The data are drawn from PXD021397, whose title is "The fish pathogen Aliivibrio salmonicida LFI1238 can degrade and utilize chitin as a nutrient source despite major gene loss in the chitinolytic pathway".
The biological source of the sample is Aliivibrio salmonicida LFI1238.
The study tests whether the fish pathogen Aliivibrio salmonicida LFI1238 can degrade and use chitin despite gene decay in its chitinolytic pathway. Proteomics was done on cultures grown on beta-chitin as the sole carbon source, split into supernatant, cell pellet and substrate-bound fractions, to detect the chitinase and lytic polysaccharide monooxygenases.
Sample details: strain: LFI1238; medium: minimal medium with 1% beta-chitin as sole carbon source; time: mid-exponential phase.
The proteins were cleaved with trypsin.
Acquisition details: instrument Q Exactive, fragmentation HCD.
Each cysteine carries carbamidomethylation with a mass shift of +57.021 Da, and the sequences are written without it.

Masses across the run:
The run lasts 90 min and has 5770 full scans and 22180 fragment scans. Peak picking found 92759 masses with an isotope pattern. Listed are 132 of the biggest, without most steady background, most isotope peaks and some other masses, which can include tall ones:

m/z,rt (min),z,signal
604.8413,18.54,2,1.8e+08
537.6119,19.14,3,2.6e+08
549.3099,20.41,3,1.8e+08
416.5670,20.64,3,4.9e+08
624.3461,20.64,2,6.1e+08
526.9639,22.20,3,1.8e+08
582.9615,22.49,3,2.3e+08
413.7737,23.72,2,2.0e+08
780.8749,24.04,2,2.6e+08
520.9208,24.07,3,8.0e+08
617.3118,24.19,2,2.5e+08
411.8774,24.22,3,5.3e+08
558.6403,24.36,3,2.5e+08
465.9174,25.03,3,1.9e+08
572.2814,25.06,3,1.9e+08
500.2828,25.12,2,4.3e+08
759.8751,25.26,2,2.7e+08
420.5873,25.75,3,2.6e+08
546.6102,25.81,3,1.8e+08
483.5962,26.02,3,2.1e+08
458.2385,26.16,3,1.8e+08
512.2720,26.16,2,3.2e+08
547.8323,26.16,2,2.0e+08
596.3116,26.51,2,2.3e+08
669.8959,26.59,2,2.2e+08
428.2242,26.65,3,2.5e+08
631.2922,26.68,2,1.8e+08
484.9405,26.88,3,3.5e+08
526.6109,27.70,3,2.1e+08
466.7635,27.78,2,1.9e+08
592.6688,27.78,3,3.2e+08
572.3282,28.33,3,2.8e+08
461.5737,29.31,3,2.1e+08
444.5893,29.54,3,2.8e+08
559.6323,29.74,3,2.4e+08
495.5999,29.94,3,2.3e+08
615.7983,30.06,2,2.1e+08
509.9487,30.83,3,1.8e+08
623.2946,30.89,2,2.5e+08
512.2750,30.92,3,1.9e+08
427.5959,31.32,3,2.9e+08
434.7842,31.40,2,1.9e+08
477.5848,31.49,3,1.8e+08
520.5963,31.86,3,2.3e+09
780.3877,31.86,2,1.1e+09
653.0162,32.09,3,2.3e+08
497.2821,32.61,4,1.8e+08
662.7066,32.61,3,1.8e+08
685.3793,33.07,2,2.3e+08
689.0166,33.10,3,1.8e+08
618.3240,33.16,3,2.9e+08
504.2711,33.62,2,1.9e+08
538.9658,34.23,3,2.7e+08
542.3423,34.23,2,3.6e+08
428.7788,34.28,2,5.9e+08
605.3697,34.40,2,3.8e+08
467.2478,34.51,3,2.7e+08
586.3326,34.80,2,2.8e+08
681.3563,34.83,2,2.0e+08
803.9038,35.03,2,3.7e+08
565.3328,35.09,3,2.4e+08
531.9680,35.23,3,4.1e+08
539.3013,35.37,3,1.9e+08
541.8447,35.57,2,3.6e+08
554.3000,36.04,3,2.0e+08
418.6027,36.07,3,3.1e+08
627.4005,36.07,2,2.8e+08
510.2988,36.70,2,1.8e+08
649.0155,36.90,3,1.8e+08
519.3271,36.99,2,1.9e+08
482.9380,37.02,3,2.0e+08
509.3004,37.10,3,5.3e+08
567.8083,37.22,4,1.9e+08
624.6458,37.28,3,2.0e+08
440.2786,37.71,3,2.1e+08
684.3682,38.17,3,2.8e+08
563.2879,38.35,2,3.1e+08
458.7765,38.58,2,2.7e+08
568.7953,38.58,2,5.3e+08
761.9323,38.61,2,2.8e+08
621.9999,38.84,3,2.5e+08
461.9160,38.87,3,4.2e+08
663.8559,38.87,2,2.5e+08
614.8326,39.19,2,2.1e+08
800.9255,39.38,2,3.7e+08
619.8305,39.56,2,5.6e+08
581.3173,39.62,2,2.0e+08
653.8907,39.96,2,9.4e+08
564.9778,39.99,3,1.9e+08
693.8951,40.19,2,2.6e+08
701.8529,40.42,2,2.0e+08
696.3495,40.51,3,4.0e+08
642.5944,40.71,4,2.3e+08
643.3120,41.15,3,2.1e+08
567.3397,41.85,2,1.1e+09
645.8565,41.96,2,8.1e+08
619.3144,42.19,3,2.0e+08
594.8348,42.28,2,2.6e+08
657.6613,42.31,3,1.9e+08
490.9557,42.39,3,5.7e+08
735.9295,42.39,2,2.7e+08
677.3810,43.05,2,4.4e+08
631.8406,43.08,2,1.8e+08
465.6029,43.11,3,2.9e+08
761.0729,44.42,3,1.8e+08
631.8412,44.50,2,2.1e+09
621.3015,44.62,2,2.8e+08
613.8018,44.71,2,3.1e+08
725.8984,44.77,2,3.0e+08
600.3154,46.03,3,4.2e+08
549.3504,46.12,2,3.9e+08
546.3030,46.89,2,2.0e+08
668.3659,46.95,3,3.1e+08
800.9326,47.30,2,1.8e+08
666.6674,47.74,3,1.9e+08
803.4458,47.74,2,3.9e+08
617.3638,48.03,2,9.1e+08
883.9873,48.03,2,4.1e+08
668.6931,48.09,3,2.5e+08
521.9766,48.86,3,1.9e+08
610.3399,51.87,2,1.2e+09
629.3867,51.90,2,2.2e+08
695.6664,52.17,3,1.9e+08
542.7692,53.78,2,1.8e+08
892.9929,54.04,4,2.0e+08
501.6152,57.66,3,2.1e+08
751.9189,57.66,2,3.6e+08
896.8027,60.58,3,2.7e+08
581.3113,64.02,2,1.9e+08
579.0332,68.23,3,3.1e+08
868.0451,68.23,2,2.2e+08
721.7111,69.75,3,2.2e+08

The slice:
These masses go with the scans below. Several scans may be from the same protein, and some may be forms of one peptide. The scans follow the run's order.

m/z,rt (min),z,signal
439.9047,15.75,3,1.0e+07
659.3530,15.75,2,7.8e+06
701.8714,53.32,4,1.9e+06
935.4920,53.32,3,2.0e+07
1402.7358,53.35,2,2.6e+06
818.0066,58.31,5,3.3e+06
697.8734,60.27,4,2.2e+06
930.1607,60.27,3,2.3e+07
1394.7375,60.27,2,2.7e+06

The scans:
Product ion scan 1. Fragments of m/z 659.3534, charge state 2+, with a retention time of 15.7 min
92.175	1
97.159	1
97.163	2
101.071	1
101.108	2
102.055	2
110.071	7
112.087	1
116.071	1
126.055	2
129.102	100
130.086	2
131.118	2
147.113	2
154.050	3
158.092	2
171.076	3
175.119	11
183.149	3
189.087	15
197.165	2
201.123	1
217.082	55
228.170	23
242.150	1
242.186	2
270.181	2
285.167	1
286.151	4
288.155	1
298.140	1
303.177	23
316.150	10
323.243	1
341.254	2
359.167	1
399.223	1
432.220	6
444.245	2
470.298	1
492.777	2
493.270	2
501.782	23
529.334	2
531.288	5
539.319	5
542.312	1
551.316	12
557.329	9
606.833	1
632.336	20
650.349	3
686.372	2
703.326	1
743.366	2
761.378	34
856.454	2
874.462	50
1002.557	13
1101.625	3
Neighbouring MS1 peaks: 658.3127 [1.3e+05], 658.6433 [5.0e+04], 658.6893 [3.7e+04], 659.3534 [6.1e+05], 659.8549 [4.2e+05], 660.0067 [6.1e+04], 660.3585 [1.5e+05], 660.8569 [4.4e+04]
Peak labels:
- b2, 217.082
- y7, 874.462
- y6, 761.378
- y2, 303.177
- y8++, 501.782
- internal VK, 228.170
- y5, 632.336
- a2, 189.087
- y8, 1002.557
- y9++, 551.316
- y1, 175.119
- b3, 316.150
- b5, 557.329
- y3, 432.220
- y4, 531.288
- b5-H2O, 539.319
- y2-NH3, 286.151
- precursor-H2O++, 650.349
- y9, 1101.625
- b6, 686.372
- y6-H2O, 743.366
- b4, 444.245
- y1-NH3, 158.092
- y8-NH3++, 493.270
- a5, 529.334
- imm E, 102.055
- y8-H2O++, 492.777
- internal VKL, 341.254
- y7-H2O, 856.454
- internal KL, 242.186
- imm K, 101.108
- internal TV, 201.123
- y9-H2O++, 542.312
- a3, 288.155
- imm Q, 101.071
- y10-H2O++, 606.833
- imm R-NH3, 112.087
- b3-H2O, 298.140
- internal EVKL, 470.298
- y2-H2O, 285.167
Best candidate: SEVKLETVEQR (prob. 0.99)
Protein: Peptidyl-prolyl cis-trans isomerase (fklB, B6ELM8)

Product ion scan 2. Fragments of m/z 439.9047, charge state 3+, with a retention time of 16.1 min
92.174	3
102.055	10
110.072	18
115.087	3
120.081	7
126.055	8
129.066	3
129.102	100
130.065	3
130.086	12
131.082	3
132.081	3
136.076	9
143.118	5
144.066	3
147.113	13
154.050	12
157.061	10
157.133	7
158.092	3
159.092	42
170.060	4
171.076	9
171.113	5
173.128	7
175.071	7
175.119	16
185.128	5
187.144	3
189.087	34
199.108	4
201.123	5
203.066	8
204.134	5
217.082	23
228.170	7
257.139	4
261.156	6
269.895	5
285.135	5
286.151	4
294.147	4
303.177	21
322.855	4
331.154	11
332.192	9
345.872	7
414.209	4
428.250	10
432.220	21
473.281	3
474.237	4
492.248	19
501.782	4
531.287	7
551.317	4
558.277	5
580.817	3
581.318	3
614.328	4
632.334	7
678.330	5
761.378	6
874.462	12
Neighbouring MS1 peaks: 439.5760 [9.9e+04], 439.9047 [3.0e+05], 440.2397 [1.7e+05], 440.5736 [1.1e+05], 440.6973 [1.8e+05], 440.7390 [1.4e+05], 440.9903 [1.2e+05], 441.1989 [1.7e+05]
The same neutral mass as scan 1, in a different charge state and at about the same time. Shared peaks include that scan's y2, y3, y4, y5, y6, y7, y8++ and y9++.
Peak labels:
- a2, 189.087
- b2, 217.082
- y2, 303.177
- y3, 432.220
- y1, 175.119
- y7, 874.462
- imm E, 102.055
- y4, 531.287
- y5, 632.334
- y6, 761.378
- y2-NH3, 286.151
- y3-H2O, 414.209
- y5-H2O, 614.328
- y8++, 501.782
- y4-H2O++, 257.139
- y9++, 551.317
- y1-NH3, 158.092
Best candidate: SEVKLETVEQR (prob. 0.99)
Protein: Peptidyl-prolyl cis-trans isomerase (fklB, B6ELM8)

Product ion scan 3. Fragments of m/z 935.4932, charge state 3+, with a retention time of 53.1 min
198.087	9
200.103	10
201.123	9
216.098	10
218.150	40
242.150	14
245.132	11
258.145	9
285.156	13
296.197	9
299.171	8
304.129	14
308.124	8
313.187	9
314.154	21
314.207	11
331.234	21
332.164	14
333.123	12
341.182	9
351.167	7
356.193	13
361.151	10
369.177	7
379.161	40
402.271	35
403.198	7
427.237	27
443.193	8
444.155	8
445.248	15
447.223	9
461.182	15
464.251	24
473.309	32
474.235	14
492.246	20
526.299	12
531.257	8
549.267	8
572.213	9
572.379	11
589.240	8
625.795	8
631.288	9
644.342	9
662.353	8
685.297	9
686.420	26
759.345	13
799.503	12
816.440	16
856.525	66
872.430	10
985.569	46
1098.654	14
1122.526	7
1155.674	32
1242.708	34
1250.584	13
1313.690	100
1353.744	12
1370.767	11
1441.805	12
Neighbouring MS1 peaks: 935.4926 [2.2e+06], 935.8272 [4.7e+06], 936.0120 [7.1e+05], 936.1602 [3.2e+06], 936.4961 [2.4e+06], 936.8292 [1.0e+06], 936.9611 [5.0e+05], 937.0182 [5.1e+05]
Peak labels:
- y9, 856.525
- y10, 985.569
- y2, 218.150
- b4, 379.161
- y4, 402.271
- y13, 1242.708
- y5, 473.309
- y12, 1155.674
- y7, 686.420
- a5, 464.251
- y3, 331.234
- b5, 492.246
- internal QM[Oxidation]GQ, 461.182
- b5-H2O, 474.235
- y11, 1098.654
- b3-H2O, 304.129
- internal LQ, 242.150
- internal GLN, 285.156
- b12, 1250.584
- internal NVAA, 356.193
- y15, 1441.805
- y14-NH3, 1353.744
- y8, 799.503
- internal QM[Oxidation]G, 333.123
- y3-NH3, 314.207
- y14, 1370.767
- y6, 572.379
- internal AQ, 200.103
- b4-H2O, 361.151
- internal QS, 216.098
- b7-H2O, 644.342
- y2-NH3, 201.123
- internal QLA, 313.187
- internal SGL, 258.145
- internal QS-H2O, 198.087
- b6, 549.267
- internal SYG, 308.124
- internal GLQ, 299.171
- b6-H2O, 531.257
- b7, 662.353
- b11, 1122.526
- a4, 351.167
Best candidate: ASYGIGLQM[Oxidation]GQQLAQSGLEGLNVAAIAK (prob. 0.99)
Protein: Peptidyl-prolyl cis-trans isomerase (fklB, B6ELM8)

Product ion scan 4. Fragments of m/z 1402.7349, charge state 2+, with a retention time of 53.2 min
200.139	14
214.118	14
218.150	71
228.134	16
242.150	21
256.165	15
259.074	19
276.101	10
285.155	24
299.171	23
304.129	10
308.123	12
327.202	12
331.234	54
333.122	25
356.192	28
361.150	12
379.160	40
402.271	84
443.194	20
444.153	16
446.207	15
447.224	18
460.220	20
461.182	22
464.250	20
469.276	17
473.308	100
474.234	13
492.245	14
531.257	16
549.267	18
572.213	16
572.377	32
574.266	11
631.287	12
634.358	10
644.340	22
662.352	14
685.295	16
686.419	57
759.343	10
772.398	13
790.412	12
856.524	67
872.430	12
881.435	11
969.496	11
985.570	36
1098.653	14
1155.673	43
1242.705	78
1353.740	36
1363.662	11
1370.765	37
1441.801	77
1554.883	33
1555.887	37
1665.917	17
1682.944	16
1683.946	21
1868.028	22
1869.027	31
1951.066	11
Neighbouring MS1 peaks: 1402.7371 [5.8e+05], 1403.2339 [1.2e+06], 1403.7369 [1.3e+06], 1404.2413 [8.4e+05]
Same neutral mass as scan 3, at another charge and at about the same time. The peaks in common include scan 3's y7, y9, y10, y11, y12, y13, y14 and y15.
Peak labels:
- y5, 473.308
- y4, 402.271
- y13, 1242.705
- y15, 1441.801
- y2, 218.150
- y9, 856.524
- y7, 686.419
- y3, 331.234
- y12, 1155.673
- b4, 379.160
- y16 M+1, 1555.887
- y14, 1370.765
- y10, 985.570
- y14-NH3, 1353.740
- y16, 1554.883
- y6, 572.377
- y19 M+1, 1869.027
- internal NVAA, 356.192
- internal QM[Oxidation]G, 333.122
- internal GLN, 285.155
- internal GLQ, 299.171
- y19, 1868.028
- internal QM[Oxidation]GQ, 461.182
- b7-H2O, 644.340
- y17 M+1, 1683.946
- internal LQ, 242.150
- a5, 464.250
- b6, 549.267
- y17-NH3, 1665.917
- y17, 1682.944
- b6-H2O, 531.257
- internal LN, 228.134
- internal AAI, 256.165
- internal GLQM[Oxidation], 446.207
- b5, 492.245
- y2-H2O, 200.139
- b7, 662.352
- internal NV, 214.118
- y11, 1098.653
- b5-H2O, 474.234
- b8-H2O, 772.398
- b8, 790.412
- b4-H2O, 361.150
- internal LNV, 327.202
- internal SYG, 308.123
- b13, 1363.662
- y20-CH4SO, 1951.066
- b3-H2O, 304.129
- internal QM[Oxidation], 276.101
- a7, 634.358
Best candidate: ASYGIGLQM[Oxidation]GQQLAQSGLEGLNVAAIAK (prob. 0.99)
Protein: Peptidyl-prolyl cis-trans isomerase (fklB, B6ELM8)

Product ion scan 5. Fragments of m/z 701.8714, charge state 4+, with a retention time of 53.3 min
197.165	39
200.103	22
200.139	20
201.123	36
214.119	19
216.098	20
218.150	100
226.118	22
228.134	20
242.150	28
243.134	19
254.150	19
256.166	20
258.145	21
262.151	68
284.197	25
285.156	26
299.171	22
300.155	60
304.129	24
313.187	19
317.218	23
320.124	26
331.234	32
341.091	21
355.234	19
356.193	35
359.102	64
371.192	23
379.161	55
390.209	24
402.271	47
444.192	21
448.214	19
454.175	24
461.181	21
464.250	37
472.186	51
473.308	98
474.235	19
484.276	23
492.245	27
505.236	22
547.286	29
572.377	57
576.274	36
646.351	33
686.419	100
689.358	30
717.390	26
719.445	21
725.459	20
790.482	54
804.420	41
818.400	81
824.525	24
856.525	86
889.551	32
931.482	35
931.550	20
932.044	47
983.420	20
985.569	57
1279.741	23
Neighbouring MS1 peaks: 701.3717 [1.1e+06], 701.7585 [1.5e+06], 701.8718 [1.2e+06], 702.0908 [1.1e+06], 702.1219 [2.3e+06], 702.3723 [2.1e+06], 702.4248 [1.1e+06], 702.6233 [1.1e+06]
The same neutral mass as scan 4, in a different charge state and at about the same time. The peaks in common include scan 4's y2, y3, y4, y5, y6, y7, y9 and y10.
Peak labels:
- y2, 218.150
- y7, 686.419
- y5, 473.308
- y9, 856.525
- internal GLE, 300.155
- y6, 572.377
- y10, 985.569
- b4, 379.161
- y4, 402.271
- a5, 464.250
- y2-NH3, 201.123
- internal NVAA, 356.193
- y3, 331.234
- internal VAA, 242.150
- b5, 492.245
- internal GLN, 285.156
- b3-H2O, 304.129
- internal GLQ, 299.171
- internal QM[Oxidation]GQ, 461.181
- internal SGL, 258.145
- internal GIG, 228.134
- y2-H2O, 200.139
- internal AAI, 256.166
- b5-H2O, 474.235
- internal QLA, 313.187
Best candidate: ASYGIGLQM[Oxidation]GQQLAQSGLEGLNVAAIAK (prob. 0.90)
Protein: Peptidyl-prolyl cis-trans isomerase (fklB, B6ELM8)
Apparently also in the isolation window: AIVAEVNEAASGALSAVVADSR [z=3] - y2 262.151, b3 284.197, b4 355.234, y4 448.214, b5 484.276, y5 547.286, y6 646.351, y7 717.390, y8 804.420

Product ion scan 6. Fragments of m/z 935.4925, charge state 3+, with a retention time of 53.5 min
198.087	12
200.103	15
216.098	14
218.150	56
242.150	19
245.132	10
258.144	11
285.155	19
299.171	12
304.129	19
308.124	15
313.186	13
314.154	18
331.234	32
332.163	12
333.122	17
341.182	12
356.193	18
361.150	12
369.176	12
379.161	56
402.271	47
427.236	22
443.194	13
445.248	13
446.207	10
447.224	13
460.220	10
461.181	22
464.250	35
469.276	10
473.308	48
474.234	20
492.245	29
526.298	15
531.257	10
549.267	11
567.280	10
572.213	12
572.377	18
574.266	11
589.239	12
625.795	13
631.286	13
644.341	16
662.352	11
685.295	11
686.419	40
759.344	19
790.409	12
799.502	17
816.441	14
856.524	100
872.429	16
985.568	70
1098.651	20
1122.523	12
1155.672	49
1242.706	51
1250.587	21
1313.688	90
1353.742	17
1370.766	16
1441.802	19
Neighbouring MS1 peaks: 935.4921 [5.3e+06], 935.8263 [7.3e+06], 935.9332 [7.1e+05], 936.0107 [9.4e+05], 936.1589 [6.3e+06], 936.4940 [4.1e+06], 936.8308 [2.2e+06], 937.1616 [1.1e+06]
Same neutral mass as scan 4, in a different charge state and at about the same time. Shared peaks include scan 4's y7, y9, y10, y11, y12, y13, y14 and y15.
Peak labels:
- y9, 856.524
- y10, 985.568
- b4, 379.161
- y2, 218.150
- y13, 1242.706
- y12, 1155.672
- y5, 473.308
- y4, 402.271
- y7, 686.419
- a5, 464.250
- y3, 331.234
- b5, 492.245
- internal QM[Oxidation]GQ, 461.181
- b12, 1250.587
- y11, 1098.651
- b5-H2O, 474.234
- y15, 1441.802
- internal GLN, 285.155
- b3-H2O, 304.129
- internal LQ, 242.150
- internal NVAA, 356.193
- y6, 572.377
- y14-NH3, 1353.742
- internal QM[Oxidation]G, 333.122
- y8, 799.502
- y14, 1370.766
- b7-H2O, 644.341
- internal AQ, 200.103
- internal SYG, 308.124
- internal QS, 216.098
- internal QLA, 313.186
- b4-H2O, 361.150
- internal QS-H2O, 198.087
- internal GLQ, 299.171
- b11, 1122.523
- b8, 790.409
- internal SGL, 258.144
- b7, 662.352
- b6, 549.267
- b6-H2O, 531.257
- internal GLQM[Oxidation], 446.207
Best candidate: ASYGIGLQM[Oxidation]GQQLAQSGLEGLNVAAIAK (prob. 0.99)
Protein: Peptidyl-prolyl cis-trans isomerase (fklB, B6ELM8)

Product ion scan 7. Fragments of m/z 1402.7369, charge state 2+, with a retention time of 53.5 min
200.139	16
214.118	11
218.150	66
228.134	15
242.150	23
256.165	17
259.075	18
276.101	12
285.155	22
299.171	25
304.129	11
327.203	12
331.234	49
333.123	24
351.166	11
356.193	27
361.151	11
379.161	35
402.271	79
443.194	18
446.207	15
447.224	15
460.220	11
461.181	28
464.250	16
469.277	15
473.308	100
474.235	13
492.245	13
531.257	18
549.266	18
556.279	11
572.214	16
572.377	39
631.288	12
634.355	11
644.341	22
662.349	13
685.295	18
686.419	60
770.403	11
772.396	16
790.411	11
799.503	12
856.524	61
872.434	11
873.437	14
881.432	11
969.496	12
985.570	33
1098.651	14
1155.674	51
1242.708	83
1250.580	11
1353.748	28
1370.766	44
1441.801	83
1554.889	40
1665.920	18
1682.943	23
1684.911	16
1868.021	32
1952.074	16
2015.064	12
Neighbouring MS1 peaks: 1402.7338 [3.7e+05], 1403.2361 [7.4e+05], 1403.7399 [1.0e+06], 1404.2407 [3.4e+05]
Same neutral mass as scan 3, at another charge and at about the same time. The peaks in common include that scan's y8, y9, y10, y11, y12, y13, y14 and y15.
Peak labels:
- y5, 473.308
- y15, 1441.801
- y13, 1242.708
- y4, 402.271
- y2, 218.150
- y9, 856.524
- y7, 686.419
- y12, 1155.674
- y3, 331.234
- y14, 1370.766
- y16, 1554.889
- y6, 572.377
- b4, 379.161
- y10, 985.570
- y19, 1868.021
- y14-NH3, 1353.748
- internal QM[Oxidation]GQ, 461.181
- internal NVAA, 356.193
- internal GLQ, 299.171
- internal QM[Oxidation]G, 333.123
- internal LQ, 242.150
- y17, 1682.943
- internal GLN, 285.155
- b7-H2O, 644.341
- b6-H2O, 531.257
- y17-NH3, 1665.920
- b6, 549.266
- internal AAI, 256.165
- a5, 464.250
- b8-H2O, 772.396
- y2-H2O, 200.139
- internal GLQM[Oxidation], 446.207
- internal LN, 228.134
- y11, 1098.651
- b5-H2O, 474.235
- b7, 662.349
- b5, 492.245
- y20, 2015.064
- internal LNV, 327.203
- y8, 799.503
- internal QM[Oxidation], 276.101
- a4, 351.166
- b8, 790.411
- a7, 634.355
- internal NV, 214.118
- b4-H2O, 361.151
- b12, 1250.580
- b3-H2O, 304.129
Best candidate: ASYGIGLQM[Oxidation]GQQLAQSGLEGLNVAAIAK (prob. 0.99)
Protein: Peptidyl-prolyl cis-trans isomerase (fklB, B6ELM8)

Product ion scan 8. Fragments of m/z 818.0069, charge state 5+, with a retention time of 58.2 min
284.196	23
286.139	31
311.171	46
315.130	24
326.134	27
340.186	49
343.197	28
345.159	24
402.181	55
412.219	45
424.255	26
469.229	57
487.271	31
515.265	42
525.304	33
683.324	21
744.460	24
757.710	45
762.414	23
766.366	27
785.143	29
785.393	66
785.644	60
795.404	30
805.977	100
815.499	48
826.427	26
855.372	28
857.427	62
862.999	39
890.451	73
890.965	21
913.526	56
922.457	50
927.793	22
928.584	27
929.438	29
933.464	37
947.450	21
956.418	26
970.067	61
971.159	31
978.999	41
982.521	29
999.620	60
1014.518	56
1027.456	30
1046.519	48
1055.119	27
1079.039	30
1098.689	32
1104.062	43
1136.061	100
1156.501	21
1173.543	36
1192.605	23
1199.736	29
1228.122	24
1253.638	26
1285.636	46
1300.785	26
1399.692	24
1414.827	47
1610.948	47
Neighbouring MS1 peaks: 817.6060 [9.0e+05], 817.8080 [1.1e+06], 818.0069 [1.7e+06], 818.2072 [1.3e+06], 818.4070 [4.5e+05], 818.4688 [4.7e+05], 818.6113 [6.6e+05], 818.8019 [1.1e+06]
Peak labels:
- y20++, 1136.061
- y24+++, 890.451
- y23+++, 857.427
- internal PEIE, 469.229
- y18++, 1014.518
- y16++, 922.457
- internal PEI, 340.186
- y28+++, 1046.519
- y23++, 1285.636
- y20+++, 757.710
- b5-H2O, 412.219
- y20-CH4SO++, 1104.062
- y17++, 978.999
- y25+++, 933.464
- b12, 1173.543
- b6-H2O, 525.304
- internal VDA, 286.139
- y26+++, 971.159
- y19++, 1079.039
- y21+++, 795.404
- b10-H2O, 929.438
- y18-CH4SO++, 982.521
- b4, 343.197
- y13++, 766.366
- y23-CH4SO++, 1253.638
- y22++, 1228.122
- internal NEA, 315.130
- y25++, 1399.692
- y21++, 1192.605
- y7, 762.414
- b10, 947.450
- internal PEIEVD, 683.324
Best candidate: GIATSLTGDMPEIEVDAINEALQALHM[Oxidation]RAEETRAEASK isolated at M+2 (prob. 0.90)
Protein: Peptidyl-prolyl cis-trans isomerase (fklB, B6ELM8)

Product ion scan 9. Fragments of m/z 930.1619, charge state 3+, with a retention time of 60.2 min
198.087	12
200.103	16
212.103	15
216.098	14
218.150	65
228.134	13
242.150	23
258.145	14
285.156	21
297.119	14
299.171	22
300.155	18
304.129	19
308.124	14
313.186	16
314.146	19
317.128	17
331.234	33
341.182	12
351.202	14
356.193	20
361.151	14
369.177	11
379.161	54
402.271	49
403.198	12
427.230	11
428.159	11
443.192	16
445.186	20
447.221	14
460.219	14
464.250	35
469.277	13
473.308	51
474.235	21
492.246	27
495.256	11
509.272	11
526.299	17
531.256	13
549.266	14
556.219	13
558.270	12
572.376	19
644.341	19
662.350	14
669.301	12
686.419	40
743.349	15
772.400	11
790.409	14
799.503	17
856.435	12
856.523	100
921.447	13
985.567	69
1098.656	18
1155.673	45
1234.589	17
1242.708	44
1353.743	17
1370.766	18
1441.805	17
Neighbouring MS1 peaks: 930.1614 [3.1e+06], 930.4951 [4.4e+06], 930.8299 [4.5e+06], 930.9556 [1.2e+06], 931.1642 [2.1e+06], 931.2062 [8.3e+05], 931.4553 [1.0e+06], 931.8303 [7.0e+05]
Against scan 4, this peptide measures about 15.99 Da lighter. Recurring here: scan 4's y7, y9, y10, y11, y12, y13, y14 and y15.
Peak labels:
- y9, 856.523
- y10, 985.567
- y2, 218.150
- b4, 379.161
- y5, 473.308
- y4, 402.271
- y12, 1155.673
- y13, 1242.708
- y7, 686.419
- a5, 464.250
- y3, 331.234
- b5, 492.246
- internal LQ, 242.150
- internal GLQ, 299.171
- internal GLN, 285.156
- b5-H2O, 474.235
- internal NVAA, 356.193
- internal QMGQ, 445.186
- internal GQQ, 314.146
- b7-H2O, 644.341
- y6, 572.376
- b3-H2O, 304.129
- internal GLE, 300.155
- y14, 1370.766
- y11, 1098.656
- b12, 1234.589
- y8, 799.503
- y15, 1441.805
- y14-NH3, 1353.743
- internal QMG, 317.128
- internal AQ, 200.103
- internal QLA, 313.186
- b7, 662.350
- b6, 549.266
- b8, 790.409
- b4-H2O, 361.151
- internal QS, 216.098
- internal SYG, 308.124
- internal SGL, 258.145
- b6-H2O, 531.256
- b9, 921.447
- internal LN, 228.134
- internal QS-H2O, 198.087
- b8-H2O, 772.400
- internal GQQL, 427.230
Best candidate: ASYGIGLQMGQQLAQSGLEGLNVAAIAK (prob. 0.99)
Protein: Peptidyl-prolyl cis-trans isomerase (fklB, B6ELM8)

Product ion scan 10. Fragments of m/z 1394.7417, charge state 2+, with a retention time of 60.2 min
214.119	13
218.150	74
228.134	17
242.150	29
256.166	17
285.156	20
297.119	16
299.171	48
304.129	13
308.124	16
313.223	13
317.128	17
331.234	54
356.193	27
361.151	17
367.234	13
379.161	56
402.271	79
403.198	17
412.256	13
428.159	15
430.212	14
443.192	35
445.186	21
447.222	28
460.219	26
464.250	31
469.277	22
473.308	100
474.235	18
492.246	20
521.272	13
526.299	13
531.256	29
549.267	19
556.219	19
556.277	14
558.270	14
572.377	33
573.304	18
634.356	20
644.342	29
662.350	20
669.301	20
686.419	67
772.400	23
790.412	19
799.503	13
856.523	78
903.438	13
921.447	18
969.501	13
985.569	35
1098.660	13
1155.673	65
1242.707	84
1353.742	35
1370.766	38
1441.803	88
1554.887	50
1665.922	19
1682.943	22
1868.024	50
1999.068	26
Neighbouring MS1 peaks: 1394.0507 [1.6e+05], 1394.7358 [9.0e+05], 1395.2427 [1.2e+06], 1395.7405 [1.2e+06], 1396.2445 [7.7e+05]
The same neutral mass as scan 9, at another charge and at about the same time. The peaks in common include scan 9's y8, y9, y10, y11, y12, y13, y14 and y15.
Peak labels:
- y5, 473.308
- y15, 1441.803
- y13, 1242.707
- y4, 402.271
- y9, 856.523
- y2, 218.150
- y7, 686.419
- y12, 1155.673
- b4, 379.161
- y3, 331.234
- y16, 1554.887
- y19, 1868.024
- internal GLQ, 299.171
- y14, 1370.766
- y14-NH3, 1353.742
- y10, 985.569
- y6, 572.377
- a5, 464.250
- b7-H2O, 644.342
- b6-H2O, 531.256
- internal LQ, 242.150
- internal NVAA, 356.193
- y20, 1999.068
- b8-H2O, 772.400
- y17, 1682.943
- internal QMGQ, 445.186
- b5, 492.246
- a7, 634.356
- internal GLN, 285.156
- b7, 662.350
- b8, 790.412
- b6, 549.267
- y17-NH3, 1665.922
- b5-H2O, 474.235
- b9, 921.447
- internal QMG, 317.128
- b4-H2O, 361.151
- internal LN, 228.134
- internal AAI, 256.166
- internal SYG, 308.124
- internal GLQM, 430.212
- b9-H2O, 903.438
- b3-H2O, 304.129
- a6, 521.272
- y3-H2O, 313.223
- y8, 799.503
- internal NV, 214.119
- y11, 1098.660
- internal IGLQ, 412.256
Best candidate: ASYGIGLQMGQQLAQSGLEGLNVAAIAK (prob. 0.99)
Protein: Peptidyl-prolyl cis-trans isomerase (fklB, B6ELM8)

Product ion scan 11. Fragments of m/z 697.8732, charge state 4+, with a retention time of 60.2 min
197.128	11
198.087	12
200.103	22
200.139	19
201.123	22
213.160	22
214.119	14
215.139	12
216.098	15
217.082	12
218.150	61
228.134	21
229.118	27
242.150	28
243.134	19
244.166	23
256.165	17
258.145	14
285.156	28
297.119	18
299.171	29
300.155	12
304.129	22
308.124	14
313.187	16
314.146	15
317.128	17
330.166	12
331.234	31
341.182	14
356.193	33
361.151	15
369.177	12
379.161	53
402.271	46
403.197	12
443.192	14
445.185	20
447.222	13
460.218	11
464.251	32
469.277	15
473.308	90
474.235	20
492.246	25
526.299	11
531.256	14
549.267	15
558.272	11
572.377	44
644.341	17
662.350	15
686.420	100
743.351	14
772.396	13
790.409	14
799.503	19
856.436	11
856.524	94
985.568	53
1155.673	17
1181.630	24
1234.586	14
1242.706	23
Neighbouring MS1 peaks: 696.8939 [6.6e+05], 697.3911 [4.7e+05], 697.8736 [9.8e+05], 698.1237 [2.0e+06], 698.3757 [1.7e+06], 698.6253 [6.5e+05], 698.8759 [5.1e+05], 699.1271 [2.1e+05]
Same neutral mass as scan 9, in a different charge state and at about the same time. Recurring here: scan 9's y5, y6, y7, y8, y9, y10, y12 and y13.
Peak labels:
- y7, 686.420
- y9, 856.524
- y5, 473.308
- y2, 218.150
- y10, 985.568
- b4, 379.161
- y4, 402.271
- y6, 572.377
- internal NVAA, 356.193
- a5, 464.251
- y3, 331.234
- internal GLQ, 299.171
- internal GLN, 285.156
- internal LQ, 242.150
- b5, 492.246
- y13, 1242.706
- internal AQ, 200.103
- y2-NH3, 201.123
- b3-H2O, 304.129
- internal LN, 228.134
- b5-H2O, 474.235
- internal QMGQ, 445.185
- internal LE, 243.134
- y8, 799.503
- y2-H2O, 200.139
- y12, 1155.673
- internal QMG, 317.128
- internal AAI, 256.165
- b7-H2O, 644.341
- internal QLA, 313.187
- b6, 549.267
- internal QS, 216.098
- internal GQQ, 314.146
- b4-H2O, 361.151
- b7, 662.350
- internal SYG, 308.124
- internal SGL, 258.145
- b6-H2O, 531.256
- internal NV, 214.119
- b8, 790.409
- b12, 1234.586
- b8-H2O, 772.396
- internal QS-H2O, 198.087
- internal GLE, 300.155
- internal LE-CO, 215.139
Best candidate: ASYGIGLQMGQQLAQSGLEGLNVAAIAK (prob. 0.99)
Protein: Peptidyl-prolyl cis-trans isomerase (fklB, B6ELM8)

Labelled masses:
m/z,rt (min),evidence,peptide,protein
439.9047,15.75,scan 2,SEVKLETVEQR,fklB
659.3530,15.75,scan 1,SEVKLETVEQR,fklB
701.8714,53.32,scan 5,ASYGIGLQM[Oxidation]GQQLAQSGLEGLNVAAIAK,fklB
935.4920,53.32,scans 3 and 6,ASYGIGLQM[Oxidation]GQQLAQSGLEGLNVAAIAK,fklB
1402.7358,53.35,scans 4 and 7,ASYGIGLQM[Oxidation]GQQLAQSGLEGLNVAAIAK,fklB
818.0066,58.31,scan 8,GIATSLTGDMPEIEVDAINEALQALHM[Oxidation]RAEETRAEASK isolated at M+2,fklB
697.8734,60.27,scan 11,ASYGIGLQMGQQLAQSGLEGLNVAAIAK,fklB
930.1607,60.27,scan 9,ASYGIGLQMGQQLAQSGLEGLNVAAIAK,fklB
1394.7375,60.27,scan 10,ASYGIGLQMGQQLAQSGLEGLNVAAIAK,fklB

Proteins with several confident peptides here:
- Scans 1, 2, 3, 4, 5, 6, 7, 8, 9, 10 and 11: 3 peptides of Peptidyl-prolyl cis-trans isomerase (fklB, B6ELM8). These scans cover residues 2-78 of its 206 residues.